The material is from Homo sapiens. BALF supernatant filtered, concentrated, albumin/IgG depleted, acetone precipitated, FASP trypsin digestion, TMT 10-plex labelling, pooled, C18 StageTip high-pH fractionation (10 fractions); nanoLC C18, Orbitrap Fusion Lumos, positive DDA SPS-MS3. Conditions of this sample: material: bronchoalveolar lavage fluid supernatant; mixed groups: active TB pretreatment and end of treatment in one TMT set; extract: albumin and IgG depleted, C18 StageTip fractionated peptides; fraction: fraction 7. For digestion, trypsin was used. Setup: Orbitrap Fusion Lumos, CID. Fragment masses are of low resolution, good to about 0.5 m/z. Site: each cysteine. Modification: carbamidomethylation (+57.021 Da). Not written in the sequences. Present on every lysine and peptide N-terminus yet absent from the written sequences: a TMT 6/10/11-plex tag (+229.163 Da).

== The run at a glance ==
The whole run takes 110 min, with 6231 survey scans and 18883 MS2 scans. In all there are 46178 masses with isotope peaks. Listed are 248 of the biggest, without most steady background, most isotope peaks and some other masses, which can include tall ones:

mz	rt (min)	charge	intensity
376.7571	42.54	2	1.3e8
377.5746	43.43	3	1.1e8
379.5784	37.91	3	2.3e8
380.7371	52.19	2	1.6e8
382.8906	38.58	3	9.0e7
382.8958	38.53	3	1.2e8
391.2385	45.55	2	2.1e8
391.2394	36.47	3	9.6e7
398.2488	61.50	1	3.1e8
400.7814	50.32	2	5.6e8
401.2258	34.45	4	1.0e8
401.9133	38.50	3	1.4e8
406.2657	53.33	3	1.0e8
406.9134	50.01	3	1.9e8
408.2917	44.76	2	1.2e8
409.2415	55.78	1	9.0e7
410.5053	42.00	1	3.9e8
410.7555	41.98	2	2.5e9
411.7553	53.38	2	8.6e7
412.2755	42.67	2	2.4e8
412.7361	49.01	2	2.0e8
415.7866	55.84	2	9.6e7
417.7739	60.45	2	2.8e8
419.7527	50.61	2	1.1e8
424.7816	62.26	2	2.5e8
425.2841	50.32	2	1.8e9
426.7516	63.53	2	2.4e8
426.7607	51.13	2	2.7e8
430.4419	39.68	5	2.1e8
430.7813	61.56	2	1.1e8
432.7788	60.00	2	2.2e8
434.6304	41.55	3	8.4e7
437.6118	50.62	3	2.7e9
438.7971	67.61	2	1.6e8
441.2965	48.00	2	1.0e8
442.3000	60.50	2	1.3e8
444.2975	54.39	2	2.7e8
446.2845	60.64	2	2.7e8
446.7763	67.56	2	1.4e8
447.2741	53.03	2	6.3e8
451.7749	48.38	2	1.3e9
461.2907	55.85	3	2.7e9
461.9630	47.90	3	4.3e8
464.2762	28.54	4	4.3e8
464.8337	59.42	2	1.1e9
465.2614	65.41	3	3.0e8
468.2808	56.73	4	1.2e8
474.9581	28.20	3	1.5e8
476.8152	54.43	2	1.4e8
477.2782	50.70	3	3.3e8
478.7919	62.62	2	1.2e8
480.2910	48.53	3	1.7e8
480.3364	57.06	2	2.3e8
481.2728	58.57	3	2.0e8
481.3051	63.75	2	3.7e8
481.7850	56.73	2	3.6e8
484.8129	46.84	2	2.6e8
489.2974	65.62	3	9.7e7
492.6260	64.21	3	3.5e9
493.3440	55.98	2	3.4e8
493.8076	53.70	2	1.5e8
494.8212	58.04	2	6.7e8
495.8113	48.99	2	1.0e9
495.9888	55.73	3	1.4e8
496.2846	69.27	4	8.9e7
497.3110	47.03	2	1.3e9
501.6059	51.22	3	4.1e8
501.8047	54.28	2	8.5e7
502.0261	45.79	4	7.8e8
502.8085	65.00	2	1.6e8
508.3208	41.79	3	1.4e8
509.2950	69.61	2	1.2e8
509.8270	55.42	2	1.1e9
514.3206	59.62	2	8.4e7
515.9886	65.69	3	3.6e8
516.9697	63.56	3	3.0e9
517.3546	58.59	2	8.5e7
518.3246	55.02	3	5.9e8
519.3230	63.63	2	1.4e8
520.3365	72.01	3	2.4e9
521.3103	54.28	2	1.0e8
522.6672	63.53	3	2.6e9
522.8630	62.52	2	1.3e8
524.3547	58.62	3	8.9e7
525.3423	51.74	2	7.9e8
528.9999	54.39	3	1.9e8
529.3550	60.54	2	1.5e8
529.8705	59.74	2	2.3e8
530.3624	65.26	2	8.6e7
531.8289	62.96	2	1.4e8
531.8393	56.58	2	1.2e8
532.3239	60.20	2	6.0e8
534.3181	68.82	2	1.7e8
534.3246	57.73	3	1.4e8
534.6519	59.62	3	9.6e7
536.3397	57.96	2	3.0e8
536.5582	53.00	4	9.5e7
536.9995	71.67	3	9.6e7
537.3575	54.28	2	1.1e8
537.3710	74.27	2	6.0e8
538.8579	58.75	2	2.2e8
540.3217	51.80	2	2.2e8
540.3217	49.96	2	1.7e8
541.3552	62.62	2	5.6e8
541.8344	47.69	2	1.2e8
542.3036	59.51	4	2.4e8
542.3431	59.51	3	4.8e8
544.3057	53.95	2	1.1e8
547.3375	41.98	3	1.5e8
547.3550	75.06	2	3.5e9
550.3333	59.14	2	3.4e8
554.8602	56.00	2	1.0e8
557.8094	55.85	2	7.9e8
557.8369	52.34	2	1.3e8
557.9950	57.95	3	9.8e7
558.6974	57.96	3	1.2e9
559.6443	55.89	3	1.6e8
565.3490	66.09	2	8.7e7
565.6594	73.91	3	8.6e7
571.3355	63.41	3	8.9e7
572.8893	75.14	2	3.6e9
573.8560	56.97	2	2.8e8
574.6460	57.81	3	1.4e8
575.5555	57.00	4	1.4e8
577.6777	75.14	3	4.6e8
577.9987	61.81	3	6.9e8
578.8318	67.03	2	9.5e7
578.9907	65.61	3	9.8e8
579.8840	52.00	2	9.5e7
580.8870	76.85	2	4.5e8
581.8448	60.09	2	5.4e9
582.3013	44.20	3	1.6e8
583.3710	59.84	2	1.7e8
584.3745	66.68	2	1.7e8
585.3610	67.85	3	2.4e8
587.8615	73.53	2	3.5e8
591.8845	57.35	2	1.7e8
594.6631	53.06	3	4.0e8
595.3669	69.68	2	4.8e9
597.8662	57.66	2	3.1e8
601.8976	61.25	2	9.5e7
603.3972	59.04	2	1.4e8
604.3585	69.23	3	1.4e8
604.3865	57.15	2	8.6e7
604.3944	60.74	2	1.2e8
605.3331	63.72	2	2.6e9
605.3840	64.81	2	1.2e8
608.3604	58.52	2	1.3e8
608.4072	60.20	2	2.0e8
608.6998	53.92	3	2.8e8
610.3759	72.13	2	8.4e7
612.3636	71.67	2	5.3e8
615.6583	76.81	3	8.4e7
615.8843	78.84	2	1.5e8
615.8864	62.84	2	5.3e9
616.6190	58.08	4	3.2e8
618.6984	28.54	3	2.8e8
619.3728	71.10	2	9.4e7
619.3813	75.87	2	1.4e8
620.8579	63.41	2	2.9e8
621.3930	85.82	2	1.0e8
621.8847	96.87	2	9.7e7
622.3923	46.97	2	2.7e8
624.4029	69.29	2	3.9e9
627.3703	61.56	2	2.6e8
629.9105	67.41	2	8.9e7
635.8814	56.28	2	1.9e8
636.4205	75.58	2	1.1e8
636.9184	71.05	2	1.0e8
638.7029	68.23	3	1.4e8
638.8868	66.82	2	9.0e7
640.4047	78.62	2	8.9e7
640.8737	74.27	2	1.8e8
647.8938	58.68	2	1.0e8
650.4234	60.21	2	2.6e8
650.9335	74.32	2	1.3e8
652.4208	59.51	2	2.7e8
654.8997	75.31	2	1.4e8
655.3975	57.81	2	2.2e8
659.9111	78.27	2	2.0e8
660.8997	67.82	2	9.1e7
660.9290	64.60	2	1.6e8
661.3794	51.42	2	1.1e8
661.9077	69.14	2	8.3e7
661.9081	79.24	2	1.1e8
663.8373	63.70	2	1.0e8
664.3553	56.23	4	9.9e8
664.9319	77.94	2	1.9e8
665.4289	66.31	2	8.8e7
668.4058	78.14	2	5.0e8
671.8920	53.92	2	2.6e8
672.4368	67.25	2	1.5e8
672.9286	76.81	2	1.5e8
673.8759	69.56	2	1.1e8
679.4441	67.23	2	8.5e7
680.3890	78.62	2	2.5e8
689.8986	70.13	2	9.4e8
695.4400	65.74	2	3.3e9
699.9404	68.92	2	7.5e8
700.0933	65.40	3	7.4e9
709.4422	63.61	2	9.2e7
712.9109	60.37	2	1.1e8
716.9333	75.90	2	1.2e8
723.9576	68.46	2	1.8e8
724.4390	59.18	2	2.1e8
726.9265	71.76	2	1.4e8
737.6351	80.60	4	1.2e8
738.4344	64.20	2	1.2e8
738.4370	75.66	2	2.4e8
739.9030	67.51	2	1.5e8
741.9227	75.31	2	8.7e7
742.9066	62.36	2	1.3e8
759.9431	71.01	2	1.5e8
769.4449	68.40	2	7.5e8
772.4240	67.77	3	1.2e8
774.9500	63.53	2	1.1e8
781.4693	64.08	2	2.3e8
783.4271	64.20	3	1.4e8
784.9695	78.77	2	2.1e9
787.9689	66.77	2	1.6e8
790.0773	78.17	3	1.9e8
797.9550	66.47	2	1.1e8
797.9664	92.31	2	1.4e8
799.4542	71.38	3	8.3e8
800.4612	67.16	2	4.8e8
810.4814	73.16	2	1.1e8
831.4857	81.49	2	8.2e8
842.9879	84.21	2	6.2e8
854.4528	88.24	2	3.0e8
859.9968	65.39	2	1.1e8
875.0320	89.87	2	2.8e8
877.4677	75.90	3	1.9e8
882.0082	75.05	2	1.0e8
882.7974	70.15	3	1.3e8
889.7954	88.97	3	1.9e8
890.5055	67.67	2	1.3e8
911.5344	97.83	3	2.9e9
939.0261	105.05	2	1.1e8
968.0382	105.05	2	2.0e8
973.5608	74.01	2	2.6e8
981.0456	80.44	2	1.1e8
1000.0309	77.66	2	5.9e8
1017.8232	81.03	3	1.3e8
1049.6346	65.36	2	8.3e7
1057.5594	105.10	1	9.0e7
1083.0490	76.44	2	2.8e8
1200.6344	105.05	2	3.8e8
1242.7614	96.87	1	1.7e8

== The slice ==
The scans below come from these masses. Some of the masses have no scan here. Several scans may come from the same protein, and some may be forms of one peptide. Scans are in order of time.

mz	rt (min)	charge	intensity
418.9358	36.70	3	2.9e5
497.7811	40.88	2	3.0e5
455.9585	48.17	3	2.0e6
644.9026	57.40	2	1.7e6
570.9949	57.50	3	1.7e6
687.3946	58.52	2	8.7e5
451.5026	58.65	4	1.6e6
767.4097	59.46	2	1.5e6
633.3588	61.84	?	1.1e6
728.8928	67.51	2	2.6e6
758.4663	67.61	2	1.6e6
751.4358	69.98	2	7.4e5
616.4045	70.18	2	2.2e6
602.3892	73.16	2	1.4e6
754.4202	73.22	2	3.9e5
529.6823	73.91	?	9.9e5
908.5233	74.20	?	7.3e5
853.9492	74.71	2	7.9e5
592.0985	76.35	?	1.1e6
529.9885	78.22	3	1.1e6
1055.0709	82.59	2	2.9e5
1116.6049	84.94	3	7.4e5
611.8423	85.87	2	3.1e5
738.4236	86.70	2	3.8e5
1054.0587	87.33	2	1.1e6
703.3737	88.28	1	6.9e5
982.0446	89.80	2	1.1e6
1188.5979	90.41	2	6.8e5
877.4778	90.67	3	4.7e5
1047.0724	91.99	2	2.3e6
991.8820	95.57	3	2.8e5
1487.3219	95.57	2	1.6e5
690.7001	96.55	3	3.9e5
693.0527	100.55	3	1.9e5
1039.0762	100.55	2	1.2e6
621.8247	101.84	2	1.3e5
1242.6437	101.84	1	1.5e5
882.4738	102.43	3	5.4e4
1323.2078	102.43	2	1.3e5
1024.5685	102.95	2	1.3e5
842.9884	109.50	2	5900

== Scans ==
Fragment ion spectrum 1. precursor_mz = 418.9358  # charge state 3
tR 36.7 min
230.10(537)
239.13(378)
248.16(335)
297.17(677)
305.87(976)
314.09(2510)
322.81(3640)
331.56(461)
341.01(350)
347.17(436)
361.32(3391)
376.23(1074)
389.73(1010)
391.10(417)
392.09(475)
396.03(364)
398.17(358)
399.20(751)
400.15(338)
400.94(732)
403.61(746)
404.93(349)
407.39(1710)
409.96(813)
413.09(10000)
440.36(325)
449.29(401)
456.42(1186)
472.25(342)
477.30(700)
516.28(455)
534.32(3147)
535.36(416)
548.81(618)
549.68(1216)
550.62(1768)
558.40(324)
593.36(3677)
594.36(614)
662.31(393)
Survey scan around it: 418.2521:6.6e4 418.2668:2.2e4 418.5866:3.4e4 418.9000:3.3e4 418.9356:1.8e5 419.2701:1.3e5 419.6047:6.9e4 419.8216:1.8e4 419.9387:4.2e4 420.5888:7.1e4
Likeliest peptide: LIHQGTK
Confidence: 98%
Interpreted peaks:
- y1, 376.23
- y2, 477.30
- y3, 534.32
- y4, 662.31
- b2, 456.42
- b3, 593.36
- b4^2, 361.32
- b5^2, 389.73
- b6^2, 440.36
- y3-18, 516.28
- y4-18^2, 322.81
- precursor-18^3, 413.09
- y3 13C, 535.36
- b3 13C, 594.36

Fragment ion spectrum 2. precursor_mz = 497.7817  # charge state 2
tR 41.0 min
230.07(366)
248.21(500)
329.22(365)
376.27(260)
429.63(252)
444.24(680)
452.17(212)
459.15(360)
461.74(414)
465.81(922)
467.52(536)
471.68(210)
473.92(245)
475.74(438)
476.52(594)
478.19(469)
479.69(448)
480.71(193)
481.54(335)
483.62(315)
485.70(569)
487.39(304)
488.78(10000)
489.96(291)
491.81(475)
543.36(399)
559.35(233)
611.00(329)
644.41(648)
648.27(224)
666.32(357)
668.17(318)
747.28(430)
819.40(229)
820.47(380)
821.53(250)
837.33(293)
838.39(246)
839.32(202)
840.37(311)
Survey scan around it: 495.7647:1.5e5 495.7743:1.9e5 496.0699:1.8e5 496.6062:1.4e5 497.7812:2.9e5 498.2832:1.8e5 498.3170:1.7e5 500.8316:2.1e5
Likeliest peptide: none found

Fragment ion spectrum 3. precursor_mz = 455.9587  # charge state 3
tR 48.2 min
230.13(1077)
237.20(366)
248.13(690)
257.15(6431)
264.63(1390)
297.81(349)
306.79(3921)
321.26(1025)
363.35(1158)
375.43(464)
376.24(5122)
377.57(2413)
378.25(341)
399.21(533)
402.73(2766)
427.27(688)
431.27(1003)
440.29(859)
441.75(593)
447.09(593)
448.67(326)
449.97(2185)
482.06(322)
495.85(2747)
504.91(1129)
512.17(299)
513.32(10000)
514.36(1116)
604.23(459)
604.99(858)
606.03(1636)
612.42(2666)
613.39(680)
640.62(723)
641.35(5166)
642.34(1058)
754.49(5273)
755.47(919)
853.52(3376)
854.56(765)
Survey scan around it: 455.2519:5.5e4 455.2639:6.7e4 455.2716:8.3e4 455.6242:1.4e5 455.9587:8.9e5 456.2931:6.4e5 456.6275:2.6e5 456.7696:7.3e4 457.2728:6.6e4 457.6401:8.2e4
Likeliest peptide: SGGPLIVHK
Confidence: 99%
Interpreted peaks:
- y1, 376.24
- y2, 513.32
- y2^2, 257.15
- y3, 612.42
- y3^2, 306.79
- y4^2, 363.35
- b3, 431.27
- b4^2, 264.63
- b5, 641.35
- b5^2, 321.26
- b6, 754.49
- b6^2, 377.57
- b7, 853.52
- b7^2, 427.27
- b8^2, 495.85
- precursor-18^3, 449.97
- y2 13C, 514.36
- y3 13C, 613.39
- b5 13C, 642.34
- b6 13C, 755.47
- b7 13C, 854.56

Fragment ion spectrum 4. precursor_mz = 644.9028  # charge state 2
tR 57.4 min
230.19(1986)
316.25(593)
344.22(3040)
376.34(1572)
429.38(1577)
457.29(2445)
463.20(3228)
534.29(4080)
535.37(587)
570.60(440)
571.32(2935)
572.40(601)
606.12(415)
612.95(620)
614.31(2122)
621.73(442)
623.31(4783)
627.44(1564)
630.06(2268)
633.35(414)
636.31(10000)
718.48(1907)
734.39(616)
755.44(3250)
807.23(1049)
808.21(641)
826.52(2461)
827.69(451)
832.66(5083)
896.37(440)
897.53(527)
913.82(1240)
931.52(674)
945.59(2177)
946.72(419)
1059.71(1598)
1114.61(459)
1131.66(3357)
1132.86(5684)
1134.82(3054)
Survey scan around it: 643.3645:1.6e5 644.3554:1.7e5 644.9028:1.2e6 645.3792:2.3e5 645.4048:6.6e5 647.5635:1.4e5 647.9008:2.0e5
Likeliest peptide: NINALASK
Confidence: 99%
Interpreted peaks:
- y1, 376.34
- y2, 463.20
- y3, 534.29
- y5, 718.48
- y6, 832.66
- y7, 945.59
- b1, 344.22
- b2, 457.29
- b3, 571.32
- b5, 755.44
- b6, 826.52
- b7-17, 896.37
- a1, 316.25
- a2, 429.38
- a4, 614.31
- precursor-18^2, 636.31
- y3 13C, 535.37
- b3 13C, 572.40
- b6 13C, 827.69
- y7 13C, 946.72

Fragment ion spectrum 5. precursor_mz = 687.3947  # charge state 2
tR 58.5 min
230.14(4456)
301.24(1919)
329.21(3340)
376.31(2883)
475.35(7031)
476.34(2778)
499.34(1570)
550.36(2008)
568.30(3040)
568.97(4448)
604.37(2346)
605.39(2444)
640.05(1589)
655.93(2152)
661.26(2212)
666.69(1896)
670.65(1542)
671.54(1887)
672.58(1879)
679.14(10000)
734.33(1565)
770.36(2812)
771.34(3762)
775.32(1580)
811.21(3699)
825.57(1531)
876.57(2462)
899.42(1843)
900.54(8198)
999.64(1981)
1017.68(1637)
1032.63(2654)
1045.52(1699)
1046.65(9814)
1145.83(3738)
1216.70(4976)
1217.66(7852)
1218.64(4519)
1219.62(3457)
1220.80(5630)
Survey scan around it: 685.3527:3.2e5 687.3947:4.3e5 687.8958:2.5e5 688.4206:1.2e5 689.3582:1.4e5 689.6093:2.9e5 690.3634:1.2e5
Likeliest peptide: VFQGYSSK
Confidence: 98%
Interpreted peaks:
- y1, 376.31
- y3, 550.36
- y5, 770.36
- y7, 1045.52
- b1, 329.21
- b2, 476.34
- b3, 604.37
- b4, 661.26
- a1, 301.24

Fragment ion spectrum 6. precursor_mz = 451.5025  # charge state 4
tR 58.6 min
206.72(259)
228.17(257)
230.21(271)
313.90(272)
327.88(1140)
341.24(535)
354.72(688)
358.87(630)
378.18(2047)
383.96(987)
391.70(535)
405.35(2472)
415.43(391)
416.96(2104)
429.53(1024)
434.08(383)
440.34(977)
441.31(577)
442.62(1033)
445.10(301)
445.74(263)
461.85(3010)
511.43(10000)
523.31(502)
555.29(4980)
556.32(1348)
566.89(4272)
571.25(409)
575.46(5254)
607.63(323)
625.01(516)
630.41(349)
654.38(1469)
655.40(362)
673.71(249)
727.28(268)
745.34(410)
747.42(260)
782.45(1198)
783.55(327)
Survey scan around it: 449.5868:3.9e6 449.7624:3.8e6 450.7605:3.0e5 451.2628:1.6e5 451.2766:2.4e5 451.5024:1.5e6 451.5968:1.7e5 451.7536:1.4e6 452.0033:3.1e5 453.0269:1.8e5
Likeliest peptide: PIDVQVITHHMQR
Confidence: 99%
Interpreted peaks:
- y4, 571.25
- y5^2, 354.72
- y6^2, 405.35
- y7^2, 461.85
- y8^2, 511.43
- y9^2, 575.46
- y9^3, 383.96
- y10^2, 625.01
- y10^3, 416.96
- b2, 440.34
- b3, 555.29
- b4, 654.38
- b4^2, 327.88
- b5, 782.45
- y9-18^3 or y9-17^3, 378.18
- b3 13C, 556.32
- b4 13C, 655.40
- b5 13C, 783.55

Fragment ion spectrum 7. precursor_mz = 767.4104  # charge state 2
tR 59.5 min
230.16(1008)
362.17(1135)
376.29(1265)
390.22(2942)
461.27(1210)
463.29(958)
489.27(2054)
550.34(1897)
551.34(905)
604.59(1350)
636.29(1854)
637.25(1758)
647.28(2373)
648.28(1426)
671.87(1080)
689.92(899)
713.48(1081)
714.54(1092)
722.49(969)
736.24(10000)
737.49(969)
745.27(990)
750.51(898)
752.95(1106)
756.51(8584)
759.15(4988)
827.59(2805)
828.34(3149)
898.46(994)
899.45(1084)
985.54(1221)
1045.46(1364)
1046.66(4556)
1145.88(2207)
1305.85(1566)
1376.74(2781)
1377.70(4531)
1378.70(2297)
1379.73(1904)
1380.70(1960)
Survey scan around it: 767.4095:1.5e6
Against scan 5, the neutral mass is about 160.03 Da heavier. Recurring here: that scan's y1, y3 and y7. Shifted by that mass: that scan's b1 to 489.27 (b2 here), b2 to 636.29 (b3 here).
Likeliest peptide: CVFQGYSSK
Confidence: 99%
Interpreted peaks:
- y1, 376.29
- y2, 463.29
- y3, 550.34
- y4, 713.48
- y6, 898.46
- y7, 1045.46
- b1, 390.22
- b2, 489.27
- b3, 636.29
- a1, 362.17
- a2, 461.27
- y3 13C, 551.34

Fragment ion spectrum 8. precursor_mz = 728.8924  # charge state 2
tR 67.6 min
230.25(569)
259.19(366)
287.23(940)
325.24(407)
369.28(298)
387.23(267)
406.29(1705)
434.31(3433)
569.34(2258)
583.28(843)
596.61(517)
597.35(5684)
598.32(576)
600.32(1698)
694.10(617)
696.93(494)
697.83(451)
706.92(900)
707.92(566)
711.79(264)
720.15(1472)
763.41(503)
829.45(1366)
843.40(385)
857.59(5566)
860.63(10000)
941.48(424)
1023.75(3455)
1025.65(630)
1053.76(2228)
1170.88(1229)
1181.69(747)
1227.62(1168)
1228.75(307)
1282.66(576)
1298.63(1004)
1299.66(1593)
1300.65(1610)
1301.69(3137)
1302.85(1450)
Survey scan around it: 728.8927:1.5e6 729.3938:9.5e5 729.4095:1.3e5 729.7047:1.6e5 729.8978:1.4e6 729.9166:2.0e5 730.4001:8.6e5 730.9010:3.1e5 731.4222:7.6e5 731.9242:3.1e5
Likeliest peptide: GFYPYPVQTR
Confidence: 99%
Interpreted peaks:
- y5, 600.32
- y6, 763.41
- y7, 860.63
- y8, 1023.75
- y9, 1170.88
- b1, 287.23
- b2, 434.31
- b3, 597.35
- b5, 857.59
- b7, 1053.76
- b8, 1181.69
- b9, 1282.66
- y3-17, 387.23
- y5-17, 583.28
- y7-17, 843.40
- a2, 406.29
- a3, 569.34
- a5, 829.45
- a7, 1025.65
- precursor-18^2, 720.15
- b3 13C, 598.32

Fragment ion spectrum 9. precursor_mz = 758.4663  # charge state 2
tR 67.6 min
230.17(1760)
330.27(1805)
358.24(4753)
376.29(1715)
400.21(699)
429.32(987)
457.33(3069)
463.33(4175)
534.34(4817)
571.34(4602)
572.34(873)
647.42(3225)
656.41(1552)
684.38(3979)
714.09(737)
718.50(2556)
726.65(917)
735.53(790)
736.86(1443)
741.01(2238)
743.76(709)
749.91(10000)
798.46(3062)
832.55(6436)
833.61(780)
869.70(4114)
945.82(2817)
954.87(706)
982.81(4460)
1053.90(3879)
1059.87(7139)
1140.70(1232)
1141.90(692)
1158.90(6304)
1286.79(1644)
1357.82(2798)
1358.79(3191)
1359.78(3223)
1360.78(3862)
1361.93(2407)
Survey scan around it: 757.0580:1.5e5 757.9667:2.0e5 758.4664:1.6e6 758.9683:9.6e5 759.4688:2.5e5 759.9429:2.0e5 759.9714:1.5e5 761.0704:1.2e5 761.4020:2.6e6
Against scan 4, this peptide measures about 227.13 Da heavier. Shared peaks include that scan's y1, y2, y3, y5, y6 and y7. Shifted by that mass: that scan's b1 to 571.34 (b3 here), b2 to 684.38 (b4 here), b3 to 798.46 (b5 here).
Likeliest peptide: QVNINALASK
Confidence: 99%
Interpreted peaks:
- y1, 376.29
- y2, 463.33
- y3, 534.34
- y4, 647.42
- y5, 718.50
- y6, 832.55
- y7, 945.82
- y9, 1158.90
- b1, 358.24
- b2, 457.33
- b3, 571.34
- b4, 684.38
- b5, 798.46
- b9, 1140.70
- a1, 330.27
- a2, 429.32
- a4, 656.41
- precursor-18^2, 749.91
- b3 13C, 572.34
- y6 13C, 833.61

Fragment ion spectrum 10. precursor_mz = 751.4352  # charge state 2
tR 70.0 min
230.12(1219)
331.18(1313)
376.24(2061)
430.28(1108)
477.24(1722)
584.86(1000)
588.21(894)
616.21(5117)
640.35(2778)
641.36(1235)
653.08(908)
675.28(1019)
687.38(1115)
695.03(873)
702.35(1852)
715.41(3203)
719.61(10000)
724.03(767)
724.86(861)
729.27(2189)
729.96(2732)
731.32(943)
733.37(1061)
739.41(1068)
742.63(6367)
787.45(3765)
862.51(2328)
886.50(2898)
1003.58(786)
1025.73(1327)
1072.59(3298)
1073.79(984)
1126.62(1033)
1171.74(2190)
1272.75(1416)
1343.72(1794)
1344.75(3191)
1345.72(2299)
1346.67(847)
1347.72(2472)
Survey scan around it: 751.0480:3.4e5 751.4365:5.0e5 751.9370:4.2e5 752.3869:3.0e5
Likeliest peptide: TVGEVFYTK
Confidence: 99%
Interpreted peaks:
- y1, 376.24
- y2, 477.24
- y3, 640.35
- y4, 787.45
- y5, 886.50
- y7, 1072.59
- y8, 1171.74
- b1, 331.18
- b2, 430.28
- b4, 616.21
- b5, 715.41
- b6, 862.51
- b8, 1126.62
- a5, 687.38
- precursor-18^2, 742.63
- y3 13C, 641.36
- y7 13C, 1073.79

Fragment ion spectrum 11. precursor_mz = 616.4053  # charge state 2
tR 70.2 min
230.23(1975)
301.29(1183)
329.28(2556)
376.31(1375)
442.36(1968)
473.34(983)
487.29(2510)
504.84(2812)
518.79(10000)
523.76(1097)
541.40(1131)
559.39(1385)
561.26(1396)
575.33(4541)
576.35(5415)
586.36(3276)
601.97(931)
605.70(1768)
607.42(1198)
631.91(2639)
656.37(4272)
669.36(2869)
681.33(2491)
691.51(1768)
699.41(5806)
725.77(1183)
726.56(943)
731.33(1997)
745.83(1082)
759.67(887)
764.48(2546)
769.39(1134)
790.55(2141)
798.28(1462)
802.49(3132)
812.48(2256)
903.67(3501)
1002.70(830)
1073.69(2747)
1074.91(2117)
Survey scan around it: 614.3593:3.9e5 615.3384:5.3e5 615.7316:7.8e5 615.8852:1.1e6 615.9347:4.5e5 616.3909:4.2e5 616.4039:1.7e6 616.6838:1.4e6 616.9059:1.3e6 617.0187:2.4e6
Likeliest peptide: VIVN(+0.98)SLK
Confidence: 99%
Interpreted peaks:
- y1, 376.31
- y3, 576.35
- y4, 691.51
- y5, 790.55
- y6, 903.67
- b1, 329.28
- b2, 442.36
- b3, 541.40
- b4, 656.37
- y3-17, 559.39
- a1, 301.29
- precursor-18^2, 607.42

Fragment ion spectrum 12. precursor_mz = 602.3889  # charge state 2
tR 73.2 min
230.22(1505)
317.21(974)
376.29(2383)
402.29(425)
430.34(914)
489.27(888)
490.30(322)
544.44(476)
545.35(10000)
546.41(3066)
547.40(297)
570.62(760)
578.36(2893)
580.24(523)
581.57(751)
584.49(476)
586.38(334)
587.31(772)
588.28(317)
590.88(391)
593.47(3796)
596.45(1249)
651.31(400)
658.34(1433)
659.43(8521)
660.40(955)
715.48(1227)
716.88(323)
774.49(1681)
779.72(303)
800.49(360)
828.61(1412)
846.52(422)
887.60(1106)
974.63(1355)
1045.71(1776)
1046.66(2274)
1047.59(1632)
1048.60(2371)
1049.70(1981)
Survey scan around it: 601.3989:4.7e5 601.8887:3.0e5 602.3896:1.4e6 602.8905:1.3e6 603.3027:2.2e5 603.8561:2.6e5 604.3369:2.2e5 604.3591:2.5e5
Likeliest peptide: SLDLGLK
Confidence: 99%
Interpreted peaks:
- y1, 376.29
- y2, 489.27
- y3, 546.41
- y4, 659.43
- y5, 774.49
- y6, 887.60
- b1, 317.21
- b2, 430.34
- b3, 545.35
- b4, 658.34
- b5, 715.48
- b6, 828.61
- a2, 402.29
- a6, 800.49
- precursor-18^2, 593.47
- y2 13C, 490.30
- y3 13C, 547.40
- y4 13C, 660.40

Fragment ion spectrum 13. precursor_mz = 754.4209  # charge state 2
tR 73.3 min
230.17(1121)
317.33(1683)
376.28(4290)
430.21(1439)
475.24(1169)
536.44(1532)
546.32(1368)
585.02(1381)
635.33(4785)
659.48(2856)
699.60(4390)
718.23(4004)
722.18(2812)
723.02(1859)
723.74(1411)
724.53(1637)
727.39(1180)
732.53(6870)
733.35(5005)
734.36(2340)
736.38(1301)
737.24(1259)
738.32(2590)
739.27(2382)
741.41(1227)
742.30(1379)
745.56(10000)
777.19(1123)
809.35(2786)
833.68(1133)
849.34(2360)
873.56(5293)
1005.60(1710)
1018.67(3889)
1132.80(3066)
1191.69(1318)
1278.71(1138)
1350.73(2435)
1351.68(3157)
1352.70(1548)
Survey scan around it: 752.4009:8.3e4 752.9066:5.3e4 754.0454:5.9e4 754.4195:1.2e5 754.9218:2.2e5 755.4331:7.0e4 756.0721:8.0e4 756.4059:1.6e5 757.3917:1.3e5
Likeliest peptide: SWGVVDVCK
Confidence: 99%
Interpreted peaks:
- y1, 376.28
- y2, 536.44
- y3, 635.33
- y5, 849.34
- y7, 1005.60
- y8, 1191.69
- b1, 317.33
- b4, 659.48
- b6, 873.56
- b8, 1132.80
- a2 or y6^2, 475.24
- precursor-18^2, 745.56

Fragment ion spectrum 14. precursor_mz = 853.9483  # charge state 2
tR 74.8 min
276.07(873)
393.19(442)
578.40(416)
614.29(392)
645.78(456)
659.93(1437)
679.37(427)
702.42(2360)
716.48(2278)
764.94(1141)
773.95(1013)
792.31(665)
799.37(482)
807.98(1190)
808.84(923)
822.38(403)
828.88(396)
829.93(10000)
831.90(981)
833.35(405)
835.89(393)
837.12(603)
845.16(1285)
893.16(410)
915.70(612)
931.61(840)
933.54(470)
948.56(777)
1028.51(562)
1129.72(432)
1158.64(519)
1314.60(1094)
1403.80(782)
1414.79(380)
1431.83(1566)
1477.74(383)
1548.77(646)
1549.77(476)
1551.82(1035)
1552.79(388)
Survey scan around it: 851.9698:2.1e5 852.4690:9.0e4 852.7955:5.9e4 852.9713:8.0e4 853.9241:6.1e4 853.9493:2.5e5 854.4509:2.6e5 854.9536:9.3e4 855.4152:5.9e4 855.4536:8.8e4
Likeliest peptide: YGQTIRPICLPC
Confidence: 99%
Interpreted peaks:
- y2, 276.07
- y11, 1314.60
- b1, 393.19
- b3, 578.40
- b4, 679.37
- b5, 792.31
- b6, 948.56
- b8, 1158.64
- b9^2, 659.93
- b10, 1431.83
- b10^2, 716.48
- b11^2, 764.94
- b6-17, 931.61
- b10-17, 1414.79
- a10, 1403.80
- precursor-18^2, 845.16

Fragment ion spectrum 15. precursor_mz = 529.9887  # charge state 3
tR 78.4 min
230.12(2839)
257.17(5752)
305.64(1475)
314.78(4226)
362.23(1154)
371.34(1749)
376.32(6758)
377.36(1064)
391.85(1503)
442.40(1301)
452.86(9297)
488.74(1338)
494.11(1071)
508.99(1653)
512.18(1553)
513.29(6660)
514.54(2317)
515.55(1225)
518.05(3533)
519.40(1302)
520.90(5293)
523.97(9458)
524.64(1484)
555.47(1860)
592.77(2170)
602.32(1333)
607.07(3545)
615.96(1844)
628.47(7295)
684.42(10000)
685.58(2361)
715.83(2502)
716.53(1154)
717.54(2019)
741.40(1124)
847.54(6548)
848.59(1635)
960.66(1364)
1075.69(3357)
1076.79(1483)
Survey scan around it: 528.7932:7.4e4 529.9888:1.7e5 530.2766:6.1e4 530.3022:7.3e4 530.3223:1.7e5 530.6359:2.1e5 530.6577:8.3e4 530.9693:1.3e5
Likeliest peptide: VILEYIDHK
Confidence: 99%
Interpreted peaks:
- y1, 376.32
- y2, 513.29
- y2^2, 257.17
- y3, 628.47
- y3^2, 314.78
- y4, 741.40
- y4^2, 371.34
- y5^2, 452.86
- b2, 442.40
- b3, 555.47
- b4, 684.42
- b5, 847.54
- b6, 960.66
- b7, 1075.69
- b8^2, 607.07
- y4-18^2, 362.23
- precursor-18^3, 523.97
- y1 13C, 377.36
- b4 13C, 685.58
- b5 13C, 848.59
- b7 13C, 1076.79

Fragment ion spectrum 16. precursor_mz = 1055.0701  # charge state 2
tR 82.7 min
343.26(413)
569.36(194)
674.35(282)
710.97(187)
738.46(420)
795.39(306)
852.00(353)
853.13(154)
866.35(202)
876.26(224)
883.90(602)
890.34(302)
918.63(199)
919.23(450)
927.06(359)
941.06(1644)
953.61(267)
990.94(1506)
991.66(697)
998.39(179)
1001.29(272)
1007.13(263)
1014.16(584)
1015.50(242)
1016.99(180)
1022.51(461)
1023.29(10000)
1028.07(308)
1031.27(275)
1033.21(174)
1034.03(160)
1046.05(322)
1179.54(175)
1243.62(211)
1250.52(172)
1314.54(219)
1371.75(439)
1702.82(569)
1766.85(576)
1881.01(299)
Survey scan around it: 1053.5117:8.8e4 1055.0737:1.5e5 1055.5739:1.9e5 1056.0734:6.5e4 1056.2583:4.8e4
Likeliest peptide: IPELLASGM(+15.99)VDNM(+15.99)TK
Confidence: 90%
Interpreted peaks:
- y4, 738.46
- y9, 1243.62
- y10, 1314.54
- y14, 1766.85
- y14^2, 883.90
- b1, 343.26
- b3, 569.36
- b5, 795.39
- b7, 953.61
- b11, 1371.75
- precursor-18^2, 1046.05

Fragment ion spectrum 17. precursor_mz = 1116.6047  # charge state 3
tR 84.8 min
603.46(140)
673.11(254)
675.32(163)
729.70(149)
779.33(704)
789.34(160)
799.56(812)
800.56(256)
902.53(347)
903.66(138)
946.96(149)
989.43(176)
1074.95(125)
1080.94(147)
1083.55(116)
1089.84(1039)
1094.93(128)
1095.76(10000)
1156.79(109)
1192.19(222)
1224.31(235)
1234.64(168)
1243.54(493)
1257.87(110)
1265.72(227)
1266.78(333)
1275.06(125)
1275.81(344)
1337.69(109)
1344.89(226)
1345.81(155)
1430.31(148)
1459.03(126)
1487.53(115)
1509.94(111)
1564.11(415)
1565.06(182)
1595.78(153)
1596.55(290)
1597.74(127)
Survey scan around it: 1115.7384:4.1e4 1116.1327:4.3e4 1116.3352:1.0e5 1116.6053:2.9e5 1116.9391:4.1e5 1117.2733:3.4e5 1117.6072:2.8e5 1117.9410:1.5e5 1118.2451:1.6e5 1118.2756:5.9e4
Likeliest peptide: TSQENISFETM(+15.99)YDVLSTKPVLNK
Confidence: 99%
Interpreted peaks:
- y5, 799.56
- y8, 1344.89
- y8^2, 673.11
- y10^2, 779.33
- b6, 902.53
- b9, 1265.72
- y5 13C, 800.56
- b6 13C, 903.66
- y8 13C, 1345.81

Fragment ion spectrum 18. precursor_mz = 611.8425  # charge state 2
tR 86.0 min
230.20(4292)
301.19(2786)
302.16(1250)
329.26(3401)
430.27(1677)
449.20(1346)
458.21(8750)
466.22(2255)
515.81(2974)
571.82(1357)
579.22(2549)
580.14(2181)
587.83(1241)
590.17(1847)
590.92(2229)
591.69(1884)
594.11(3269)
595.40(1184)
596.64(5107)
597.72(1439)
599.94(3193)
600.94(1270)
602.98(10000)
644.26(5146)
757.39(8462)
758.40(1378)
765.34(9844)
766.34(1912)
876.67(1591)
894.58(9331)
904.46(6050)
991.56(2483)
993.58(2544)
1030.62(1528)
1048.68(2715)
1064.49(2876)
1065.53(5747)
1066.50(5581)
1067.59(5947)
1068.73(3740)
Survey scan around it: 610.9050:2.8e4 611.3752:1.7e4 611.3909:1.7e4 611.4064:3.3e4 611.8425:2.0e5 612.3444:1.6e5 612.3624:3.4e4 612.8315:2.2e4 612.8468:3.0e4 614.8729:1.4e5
Likeliest peptide: VEWIFSGR
Confidence: 99%
Interpreted peaks:
- y4, 466.22
- y5, 579.22
- y6, 765.34
- y7, 894.58
- b1, 329.26
- b2, 458.21
- b3, 644.26
- b4, 757.39
- b5, 904.46
- b6, 991.56
- b7, 1048.68
- y4-17, 449.20
- b7-18, 1030.62
- a1, 301.19
- a2, 430.27
- precursor-18^2, 602.98
- b4 13C, 758.40
- y6 13C, 766.34

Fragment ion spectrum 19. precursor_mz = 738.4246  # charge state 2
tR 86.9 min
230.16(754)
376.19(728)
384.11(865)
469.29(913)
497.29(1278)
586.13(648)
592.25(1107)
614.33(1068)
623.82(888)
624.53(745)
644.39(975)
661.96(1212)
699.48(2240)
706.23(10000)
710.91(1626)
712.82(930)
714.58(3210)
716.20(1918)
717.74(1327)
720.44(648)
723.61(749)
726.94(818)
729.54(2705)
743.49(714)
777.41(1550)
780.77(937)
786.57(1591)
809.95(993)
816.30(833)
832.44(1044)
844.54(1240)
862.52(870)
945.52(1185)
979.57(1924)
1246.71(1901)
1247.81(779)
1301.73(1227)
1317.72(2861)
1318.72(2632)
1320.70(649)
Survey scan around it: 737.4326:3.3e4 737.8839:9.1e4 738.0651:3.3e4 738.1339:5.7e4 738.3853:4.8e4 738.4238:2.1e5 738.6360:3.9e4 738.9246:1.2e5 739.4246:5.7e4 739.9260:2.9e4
Likeliest peptide: PGLFSLTLNER
Confidence: 99%
Interpreted peaks:
- y7, 832.44
- y8, 979.57
- b2, 384.11
- b3, 497.29
- b4, 644.39
- b6, 844.54
- b7, 945.52
- b10, 1301.73
- y5-18, 614.33
- a3, 469.29
- precursor-18^2, 729.54

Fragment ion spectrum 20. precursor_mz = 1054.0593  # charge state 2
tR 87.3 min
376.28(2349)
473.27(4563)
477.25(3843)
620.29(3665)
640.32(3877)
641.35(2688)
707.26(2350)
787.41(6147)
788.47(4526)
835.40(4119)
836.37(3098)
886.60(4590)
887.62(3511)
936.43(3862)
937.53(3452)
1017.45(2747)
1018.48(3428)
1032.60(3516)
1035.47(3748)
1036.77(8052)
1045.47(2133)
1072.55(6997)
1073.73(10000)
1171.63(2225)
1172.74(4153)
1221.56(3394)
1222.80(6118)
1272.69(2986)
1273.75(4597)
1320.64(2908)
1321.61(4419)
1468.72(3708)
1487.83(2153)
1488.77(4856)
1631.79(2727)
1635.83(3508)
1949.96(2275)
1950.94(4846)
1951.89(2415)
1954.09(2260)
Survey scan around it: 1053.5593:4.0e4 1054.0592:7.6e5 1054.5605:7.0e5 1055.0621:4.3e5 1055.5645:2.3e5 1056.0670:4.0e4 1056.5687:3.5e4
Against scan 10, the neutral mass is about 605.25 Da heavier. Recurring here: scan 10's y1, y2, y3, y4, y5, y7 and y8. Moved by the same mass: scan 10's b1 to 936.43 (b6 here), b2 to 1035.47 (b7 here), b4 to 1221.56 (b9 here), b5 to 1320.64 (b10 here).
Likeliest peptide: NEFSQTVGEVFYTK
Confidence: 99%
Interpreted peaks:
- y1, 376.28
- y2, 477.25
- y3, 640.32
- y4, 787.41
- y5, 886.60
- y7, 1072.55
- y8, 1171.63
- y9, 1272.69
- y11, 1487.83
- b2, 473.27
- b3, 620.29
- b4, 707.26
- b5, 835.40
- b6, 936.43
- b7, 1035.47
- b9, 1221.56
- b10, 1320.64
- b7-18, 1017.45
- b7-17, 1018.48

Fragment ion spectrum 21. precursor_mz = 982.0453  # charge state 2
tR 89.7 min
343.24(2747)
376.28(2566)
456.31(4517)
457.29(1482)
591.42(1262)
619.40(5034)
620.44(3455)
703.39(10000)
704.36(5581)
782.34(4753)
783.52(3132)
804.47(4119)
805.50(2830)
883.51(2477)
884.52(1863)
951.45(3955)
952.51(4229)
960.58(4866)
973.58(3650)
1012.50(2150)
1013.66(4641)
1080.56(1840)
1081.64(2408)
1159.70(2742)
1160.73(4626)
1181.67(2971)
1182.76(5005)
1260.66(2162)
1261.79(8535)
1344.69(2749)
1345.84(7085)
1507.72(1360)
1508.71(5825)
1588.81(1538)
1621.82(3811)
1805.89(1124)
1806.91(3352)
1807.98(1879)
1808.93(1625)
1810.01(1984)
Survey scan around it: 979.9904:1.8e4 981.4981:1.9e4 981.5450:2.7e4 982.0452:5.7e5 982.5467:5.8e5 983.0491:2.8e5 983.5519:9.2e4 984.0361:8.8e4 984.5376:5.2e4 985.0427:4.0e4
Likeliest peptide: LLYYTEFTPTEK
Confidence: 99%
Interpreted peaks:
- y1, 376.28
- y4, 703.39
- y5, 804.47
- y6, 951.45
- y7, 1080.56
- y8, 1181.67
- y9, 1344.69
- y10, 1507.72
- b1, 343.24
- b2, 456.31
- b3, 619.40
- b4, 782.34
- b5, 883.51
- b6, 1012.50
- b7, 1159.70
- b8, 1260.66
- a3, 591.42
- b2 13C, 457.29
- y4 13C, 704.36
- b4 13C, 783.52

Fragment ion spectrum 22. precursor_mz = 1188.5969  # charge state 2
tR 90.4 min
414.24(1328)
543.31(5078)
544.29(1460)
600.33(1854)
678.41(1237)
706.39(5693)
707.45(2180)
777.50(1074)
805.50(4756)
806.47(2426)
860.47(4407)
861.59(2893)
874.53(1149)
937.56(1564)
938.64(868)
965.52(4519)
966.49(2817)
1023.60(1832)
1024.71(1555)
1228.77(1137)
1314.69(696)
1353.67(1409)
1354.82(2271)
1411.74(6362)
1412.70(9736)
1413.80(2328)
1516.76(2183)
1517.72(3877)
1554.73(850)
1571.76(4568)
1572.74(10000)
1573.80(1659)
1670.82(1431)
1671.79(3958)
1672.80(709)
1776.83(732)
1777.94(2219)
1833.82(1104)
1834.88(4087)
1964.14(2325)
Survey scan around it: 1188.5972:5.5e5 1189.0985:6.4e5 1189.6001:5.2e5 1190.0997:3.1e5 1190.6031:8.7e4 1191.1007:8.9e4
Relative to scan 8, the neutral mass is about 919.41 Da heavier. Recurring here: scan 8's y5, y7 and y8. Moved by the same mass: scan 8's b2 to 1353.67 (b10 here), b3 to 1516.76 (b11 here), b5 to 1776.83 (b13 here).
Likeliest peptide: ALEYVCPSGFYPYPVQTR
Confidence: 99%
Interpreted peaks:
- y5, 600.33
- y7, 860.47
- y8, 1023.60
- y11, 1314.69
- y12, 1411.74
- y13, 1571.76
- y14, 1670.82
- y15, 1833.82
- b2, 414.24
- b3, 543.31
- b4, 706.39
- b5, 805.50
- b6, 965.52
- b10, 1353.67
- b11, 1516.76
- b13, 1776.83
- y13-17, 1554.73
- a4, 678.41
- a5, 777.50
- a6, 937.56
- b3 13C, 544.29
- b4 13C, 707.45
- b5 13C, 806.47
- y7 13C, 861.59
- b6 13C, 966.49

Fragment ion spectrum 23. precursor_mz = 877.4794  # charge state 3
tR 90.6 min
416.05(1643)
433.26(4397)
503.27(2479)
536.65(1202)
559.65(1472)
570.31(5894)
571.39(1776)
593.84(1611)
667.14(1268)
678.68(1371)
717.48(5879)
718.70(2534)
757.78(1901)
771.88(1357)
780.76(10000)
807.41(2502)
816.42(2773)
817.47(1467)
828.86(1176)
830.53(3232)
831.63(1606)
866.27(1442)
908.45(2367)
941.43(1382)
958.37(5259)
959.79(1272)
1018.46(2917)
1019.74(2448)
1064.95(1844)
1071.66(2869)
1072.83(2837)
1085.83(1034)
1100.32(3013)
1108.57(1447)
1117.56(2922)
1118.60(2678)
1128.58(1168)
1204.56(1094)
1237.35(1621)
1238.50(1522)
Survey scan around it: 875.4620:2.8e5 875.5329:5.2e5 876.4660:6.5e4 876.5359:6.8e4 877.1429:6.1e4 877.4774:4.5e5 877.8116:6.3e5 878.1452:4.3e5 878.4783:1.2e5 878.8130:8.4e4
Likeliest peptide: SVSPTDSDVSAGNILQLFHGK
Confidence: 99%
Interpreted peaks:
- y2, 433.26
- y3, 570.31
- y4, 717.48
- y5, 830.53
- y6, 958.37
- y7, 1071.66
- y10^2, 678.68
- y12^2, 757.78
- y13^2, 807.41
- y15^2, 908.45
- y18^2, 1064.95
- y19^2, 1108.57
- b3, 503.27
- b6, 816.42
- b8, 1018.46
- b9, 1117.56
- b10, 1204.56
- b12^2, 667.14
- b14^2, 780.76
- b10-18^2, 593.84
- y3 13C, 571.39
- b6 13C, 817.47
- y5 13C, 831.63

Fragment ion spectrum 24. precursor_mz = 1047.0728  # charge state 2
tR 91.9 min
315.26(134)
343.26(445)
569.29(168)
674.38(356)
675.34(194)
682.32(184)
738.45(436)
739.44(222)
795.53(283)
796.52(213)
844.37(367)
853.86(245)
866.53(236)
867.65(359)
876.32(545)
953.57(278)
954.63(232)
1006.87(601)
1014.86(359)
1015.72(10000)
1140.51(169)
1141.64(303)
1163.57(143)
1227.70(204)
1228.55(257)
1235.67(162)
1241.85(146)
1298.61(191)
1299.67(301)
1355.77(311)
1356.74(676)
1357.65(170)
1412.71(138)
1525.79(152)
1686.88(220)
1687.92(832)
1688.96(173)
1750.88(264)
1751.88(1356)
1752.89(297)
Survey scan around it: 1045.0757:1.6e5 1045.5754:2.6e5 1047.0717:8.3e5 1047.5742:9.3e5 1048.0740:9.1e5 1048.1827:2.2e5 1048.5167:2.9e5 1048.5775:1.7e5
Relative to scan 16, this peptide measures about 15.99 Da lighter. The peaks in common include scan 16's b1, b5, b7 and y4. Moved by the same mass: that scan's b11 to 1355.77, y9 to 1227.70, y10 to 1298.61, y14 to 1750.88.
Likeliest peptide: IPELLASGMVDNM(+15.99)TK
Confidence: 99%
Interpreted peaks:
- y4, 738.45
- y8, 1140.51
- y9, 1227.70
- y10, 1298.61
- y14, 1750.88
- b1, 343.26
- b5, 795.53
- b6, 866.53
- b7, 953.57
- b9, 1141.64
- b11, 1355.77
- a1, 315.26
- y4 13C, 739.44

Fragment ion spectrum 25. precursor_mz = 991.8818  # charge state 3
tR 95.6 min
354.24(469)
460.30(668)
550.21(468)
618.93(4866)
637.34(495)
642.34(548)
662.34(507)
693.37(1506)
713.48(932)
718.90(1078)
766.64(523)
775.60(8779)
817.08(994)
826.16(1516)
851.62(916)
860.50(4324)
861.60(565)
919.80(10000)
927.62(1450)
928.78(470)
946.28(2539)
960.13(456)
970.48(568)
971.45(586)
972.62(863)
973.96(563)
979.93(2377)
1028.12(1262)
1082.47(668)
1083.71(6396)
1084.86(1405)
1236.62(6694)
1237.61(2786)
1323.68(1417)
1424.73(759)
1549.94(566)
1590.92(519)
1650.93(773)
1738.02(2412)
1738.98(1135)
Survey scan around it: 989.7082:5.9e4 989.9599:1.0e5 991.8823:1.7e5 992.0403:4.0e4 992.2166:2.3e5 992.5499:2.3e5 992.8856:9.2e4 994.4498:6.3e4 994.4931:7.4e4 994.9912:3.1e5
Likeliest peptide: SVLLAQELPQQLTSPGYPEPYGK
Confidence: 90%
Interpreted peaks:
- y4, 693.37
- y6^2, 460.30
- y7, 1082.47
- y9, 1236.62
- y9^2, 618.93
- y10, 1323.68
- y10^2, 662.34
- y11, 1424.73
- y15^2, 946.28
- b4, 642.34
- b5, 713.48
- b7, 970.48
- b8, 1083.71
- b11^2, 718.90
- b12, 1549.94
- b12^2, 775.60
- b13, 1650.93
- b13^2, 826.16
- b14, 1738.02
- b17^2, 1028.12
- b12-18^2, 766.64
- b13-18^2, 817.08
- b14-18^2, 860.50
- b8 13C, 1084.86
- y9 13C, 1237.61
- b14 13C, 1738.98

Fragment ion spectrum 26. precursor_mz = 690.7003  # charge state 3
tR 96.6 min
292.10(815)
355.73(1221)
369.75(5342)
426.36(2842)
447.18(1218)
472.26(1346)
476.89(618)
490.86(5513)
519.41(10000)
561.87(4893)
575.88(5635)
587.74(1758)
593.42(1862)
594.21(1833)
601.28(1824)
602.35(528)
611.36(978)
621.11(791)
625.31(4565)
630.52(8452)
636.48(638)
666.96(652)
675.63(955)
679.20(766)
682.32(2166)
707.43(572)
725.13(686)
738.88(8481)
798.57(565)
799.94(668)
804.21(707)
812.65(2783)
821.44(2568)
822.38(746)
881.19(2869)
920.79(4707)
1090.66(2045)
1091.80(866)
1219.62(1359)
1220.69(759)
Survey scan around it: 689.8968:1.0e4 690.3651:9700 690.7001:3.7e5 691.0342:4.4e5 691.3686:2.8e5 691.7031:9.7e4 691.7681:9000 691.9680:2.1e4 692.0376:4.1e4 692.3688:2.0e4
Likeliest peptide: LEEHLEGIVNIFHQY
Confidence: 99%
Interpreted peaks:
- y3, 447.18
- y5, 707.43
- y6, 821.44
- y9, 1090.66
- y10, 1219.62
- y11^2, 666.96
- y13^2, 799.94
- b2, 472.26
- b3, 601.28
- b4^2, 369.75
- b5^2, 426.36
- b7^2, 519.41
- b8^2, 575.88
- b9^2, 625.31
- b10^2, 682.32
- b11^2, 738.88
- b12^2, 812.65
- b13^2, 881.19
- b13^3, 587.74
- b14^3, 630.52
- y2-18, 292.10
- b6^2 or y12^3, 490.86
- b3 13C, 602.35
- y6 13C, 822.38
- y9 13C, 1091.80
- y10 13C, 1220.69

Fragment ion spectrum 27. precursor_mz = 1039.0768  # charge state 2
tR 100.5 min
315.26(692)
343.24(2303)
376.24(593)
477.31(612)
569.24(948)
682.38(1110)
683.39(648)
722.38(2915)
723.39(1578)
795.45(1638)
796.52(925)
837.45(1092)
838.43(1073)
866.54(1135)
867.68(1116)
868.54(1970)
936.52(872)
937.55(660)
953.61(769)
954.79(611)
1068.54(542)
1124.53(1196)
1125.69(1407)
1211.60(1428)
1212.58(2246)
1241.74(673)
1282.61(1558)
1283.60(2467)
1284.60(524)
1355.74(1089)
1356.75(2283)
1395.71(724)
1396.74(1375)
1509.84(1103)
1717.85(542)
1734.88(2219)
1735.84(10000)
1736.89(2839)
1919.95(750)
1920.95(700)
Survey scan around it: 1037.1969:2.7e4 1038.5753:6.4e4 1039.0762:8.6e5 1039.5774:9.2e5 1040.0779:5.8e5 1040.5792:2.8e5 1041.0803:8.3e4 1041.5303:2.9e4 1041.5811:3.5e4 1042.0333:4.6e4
Compared with scan 24, the neutral mass is about 15.99 Da lighter. The peaks in common include that scan's b1, b5, b6, b7 and b11. Shifted by that mass: that scan's y4 to 722.38, y8 to 1124.53, y9 to 1211.60, y10 to 1282.61, y14 to 1734.88.
Likeliest peptide: IPELLASGMVDNMTK
Confidence: 99%
Interpreted peaks:
- y1, 376.24
- y2, 477.31
- y4, 722.38
- y5, 837.45
- y6, 936.52
- y8, 1124.53
- y9, 1211.60
- y10, 1282.61
- y11, 1395.71
- y14, 1734.88
- b1, 343.24
- b3, 569.24
- b4, 682.38
- b5, 795.45
- b6, 866.54
- b7, 953.61
- b11, 1355.74
- y14-17, 1717.85
- a1, 315.26
- b4 13C, 683.39
- y4 13C, 723.39
- b5 13C, 796.52
- y6 13C, 937.55

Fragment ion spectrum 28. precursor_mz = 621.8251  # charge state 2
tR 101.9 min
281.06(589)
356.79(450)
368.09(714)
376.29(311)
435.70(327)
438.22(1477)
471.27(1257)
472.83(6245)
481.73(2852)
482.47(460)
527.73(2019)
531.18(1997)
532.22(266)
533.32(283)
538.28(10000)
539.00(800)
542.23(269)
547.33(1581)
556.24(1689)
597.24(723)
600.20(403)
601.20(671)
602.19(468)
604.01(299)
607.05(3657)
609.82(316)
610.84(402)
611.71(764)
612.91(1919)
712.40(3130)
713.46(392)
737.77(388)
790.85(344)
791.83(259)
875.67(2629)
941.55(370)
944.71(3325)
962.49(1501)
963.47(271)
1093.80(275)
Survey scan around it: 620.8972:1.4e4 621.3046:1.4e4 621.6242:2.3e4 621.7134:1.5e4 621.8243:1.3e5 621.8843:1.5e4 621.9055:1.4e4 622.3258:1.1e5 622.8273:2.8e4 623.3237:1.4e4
Likeliest peptide: ALQAVYSMM
Confidence: 99%
Interpreted peaks:
- y2, 281.06
- y3, 368.09
- y4, 531.18
- b3, 542.23
- b5, 712.40
- b6, 875.67
- b7, 962.49
- precursor-18^2, 612.91
- y4 13C, 532.22
- b5 13C, 713.46
- b7 13C, 963.47

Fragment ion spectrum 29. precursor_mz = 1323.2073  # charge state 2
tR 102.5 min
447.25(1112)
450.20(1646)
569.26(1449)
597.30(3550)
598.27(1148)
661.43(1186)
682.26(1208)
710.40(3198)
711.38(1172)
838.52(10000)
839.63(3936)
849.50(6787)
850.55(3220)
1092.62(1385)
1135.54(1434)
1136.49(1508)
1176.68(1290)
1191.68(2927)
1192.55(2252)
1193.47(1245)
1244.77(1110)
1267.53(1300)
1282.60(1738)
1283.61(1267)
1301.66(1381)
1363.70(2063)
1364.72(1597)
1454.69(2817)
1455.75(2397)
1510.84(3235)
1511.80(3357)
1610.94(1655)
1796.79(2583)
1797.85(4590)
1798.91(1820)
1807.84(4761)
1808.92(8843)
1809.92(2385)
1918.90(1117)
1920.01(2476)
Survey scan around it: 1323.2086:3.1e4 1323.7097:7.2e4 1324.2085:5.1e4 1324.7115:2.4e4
Likeliest peptide: GYFIQPTVFGDVQDGMTIAK
Confidence: 99%
Interpreted peaks:
- y2, 447.25
- y4, 661.43
- y6, 849.50
- y8, 1092.62
- y9, 1191.68
- y11, 1363.70
- y12, 1510.84
- y15, 1807.84
- b2, 450.20
- b3, 597.30
- b4, 710.40
- b5, 838.52
- b8, 1135.54
- b9, 1282.60
- b11, 1454.69
- b14, 1796.79
- y16-17, 1918.90
- a3, 569.26
- y11^2 or a4, 682.26
- b3 13C, 598.27
- b4 13C, 711.38
- b5 13C, 839.63
- y6 13C, 850.55
- y9 13C, 1192.55
- b9 13C, 1283.61
- y11 13C, 1364.72
- b11 13C, 1455.75
- y12 13C, 1511.80

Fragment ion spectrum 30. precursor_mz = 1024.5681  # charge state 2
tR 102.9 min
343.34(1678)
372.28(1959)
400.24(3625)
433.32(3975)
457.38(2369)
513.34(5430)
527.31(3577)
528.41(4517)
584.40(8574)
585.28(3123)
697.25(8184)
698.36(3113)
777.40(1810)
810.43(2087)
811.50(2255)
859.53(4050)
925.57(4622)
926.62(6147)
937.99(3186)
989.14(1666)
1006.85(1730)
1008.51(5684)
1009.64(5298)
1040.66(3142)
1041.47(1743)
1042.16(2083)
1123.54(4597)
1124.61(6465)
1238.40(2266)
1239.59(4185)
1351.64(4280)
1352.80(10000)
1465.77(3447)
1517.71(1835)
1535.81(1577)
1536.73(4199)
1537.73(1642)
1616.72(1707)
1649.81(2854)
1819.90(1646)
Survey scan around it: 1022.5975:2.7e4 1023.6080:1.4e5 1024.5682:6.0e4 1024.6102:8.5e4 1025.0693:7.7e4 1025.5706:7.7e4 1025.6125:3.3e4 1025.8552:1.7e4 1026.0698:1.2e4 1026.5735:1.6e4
Likeliest peptide: GIIAILDDACMNVGK
Confidence: 99%
Interpreted peaks:
- y2, 433.32
- y5, 777.40
- y7, 1008.51
- y8, 1123.54
- y9, 1238.40
- y10, 1351.64
- y12, 1535.81
- b2, 400.24
- b3, 513.34
- b4, 584.40
- b6, 810.43
- b7, 925.57
- b8, 1040.66
- y12-18, 1517.71
- a2, 372.28
- b4 13C, 585.28
- b8 13C, 1041.47

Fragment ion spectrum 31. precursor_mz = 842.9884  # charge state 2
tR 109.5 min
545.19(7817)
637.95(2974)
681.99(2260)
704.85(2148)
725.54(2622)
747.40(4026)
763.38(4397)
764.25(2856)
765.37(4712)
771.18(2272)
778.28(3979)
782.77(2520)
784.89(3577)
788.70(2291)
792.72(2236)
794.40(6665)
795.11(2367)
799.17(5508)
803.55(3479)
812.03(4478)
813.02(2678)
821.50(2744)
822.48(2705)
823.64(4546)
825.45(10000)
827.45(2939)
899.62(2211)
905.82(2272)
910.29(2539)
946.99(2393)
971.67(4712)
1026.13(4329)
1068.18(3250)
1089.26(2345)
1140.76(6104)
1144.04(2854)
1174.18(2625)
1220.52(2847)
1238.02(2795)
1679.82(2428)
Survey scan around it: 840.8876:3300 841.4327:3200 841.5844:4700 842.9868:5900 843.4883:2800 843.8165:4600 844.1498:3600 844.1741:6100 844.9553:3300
Likeliest peptide: unknown

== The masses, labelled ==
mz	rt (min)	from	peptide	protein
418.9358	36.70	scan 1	LIHQGTK	GPI
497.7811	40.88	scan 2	unknown	-
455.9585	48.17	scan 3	SGGPLIVHK	CFB
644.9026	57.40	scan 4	NINALASK	CFB
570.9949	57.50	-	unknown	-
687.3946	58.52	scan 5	VFQGYSSK	SLC44A4
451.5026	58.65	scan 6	PIDVQVITHHMQR	ACTR3
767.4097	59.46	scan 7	CVFQGYSSK	SLC44A4
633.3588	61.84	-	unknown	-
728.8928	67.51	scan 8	GFYPYPVQTR	CFB
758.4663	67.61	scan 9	QVNINALASK	CFB
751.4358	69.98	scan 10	TVGEVFYTK	SLC44A4
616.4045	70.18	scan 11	VIVN(+0.98)SLK	ASAH1
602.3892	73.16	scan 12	SLDLGLK	SHBG
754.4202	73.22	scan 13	SWGVVDVCK	CFB
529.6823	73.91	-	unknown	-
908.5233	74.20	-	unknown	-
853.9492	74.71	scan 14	YGQTIRPICLPC	CFB
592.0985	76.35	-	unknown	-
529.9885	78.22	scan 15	VILEYIDHK	SLC44A4
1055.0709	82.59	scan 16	IPELLASGM(+15.99)VDNM(+15.99)TK	SERPINB1
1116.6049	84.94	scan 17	TSQENISFETM(+15.99)YDVLSTKPVLNK	ASAH1
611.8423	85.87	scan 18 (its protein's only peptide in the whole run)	VEWIFSGR	JAML (rests on one peptide)
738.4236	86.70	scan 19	PGLFSLTLNER	ASAH1
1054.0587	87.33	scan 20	NEFSQTVGEVFYTK	SLC44A4
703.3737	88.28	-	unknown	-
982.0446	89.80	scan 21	LLYYTEFTPTEK	B2M
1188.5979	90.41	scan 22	ALEYVCPSGFYPYPVQTR	CFB
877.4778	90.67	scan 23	SVSPTDSDVSAGNILQLFHGK	SERPIND1
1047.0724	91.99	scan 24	IPELLASGMVDNM(+15.99)TK	SERPINB1
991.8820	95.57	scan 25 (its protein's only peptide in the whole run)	SVLLAQELPQQLTSPGYPEPYGK	C1RL (rests on one peptide)
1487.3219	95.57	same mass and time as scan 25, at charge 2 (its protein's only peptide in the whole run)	SVLLAQELPQQLTSPGYPEPYGK	C1RL (rests on one peptide)
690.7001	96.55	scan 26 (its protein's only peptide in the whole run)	LEEHLEGIVNIFHQY	S100A12 (rests on one peptide)
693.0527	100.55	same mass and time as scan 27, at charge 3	IPELLASGMVDNMTK	SERPINB1
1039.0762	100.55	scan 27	IPELLASGMVDNMTK	SERPINB1
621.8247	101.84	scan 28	ALQAVYSMM	CFB
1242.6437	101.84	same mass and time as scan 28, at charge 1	ALQAVYSMM	CFB
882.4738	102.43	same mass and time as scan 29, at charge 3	GYFIQPTVFGDVQDGMTIAK	ALDH2
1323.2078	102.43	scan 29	GYFIQPTVFGDVQDGMTIAK	ALDH2
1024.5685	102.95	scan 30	GIIAILDDACMNVGK	MYO1D
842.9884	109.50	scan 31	unknown	-

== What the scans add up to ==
- Scans 3, 4, 8, 9, 13, 14, 22 and 28: 8 peptides of Complement factor B (CFB, P00751). These scans cover residues 57-74, 358-366, 436-445, 588-599, 699-707 and 718-726 of its 764 residues.
- Scans 5, 7, 10, 15 and 20: 5 peptides of Choline transporter-like protein 4 (SLC44A4, Q53GD3). These scans cover residues 130-143, 424-432 and 517-525 of its 710 residues.
- Scans 11, 17 and 19: 3 peptides of Acid ceramidase (ASAH1, Q13510). These scans cover residues 75-81, 216-226 and 344-366 of its 395 residues.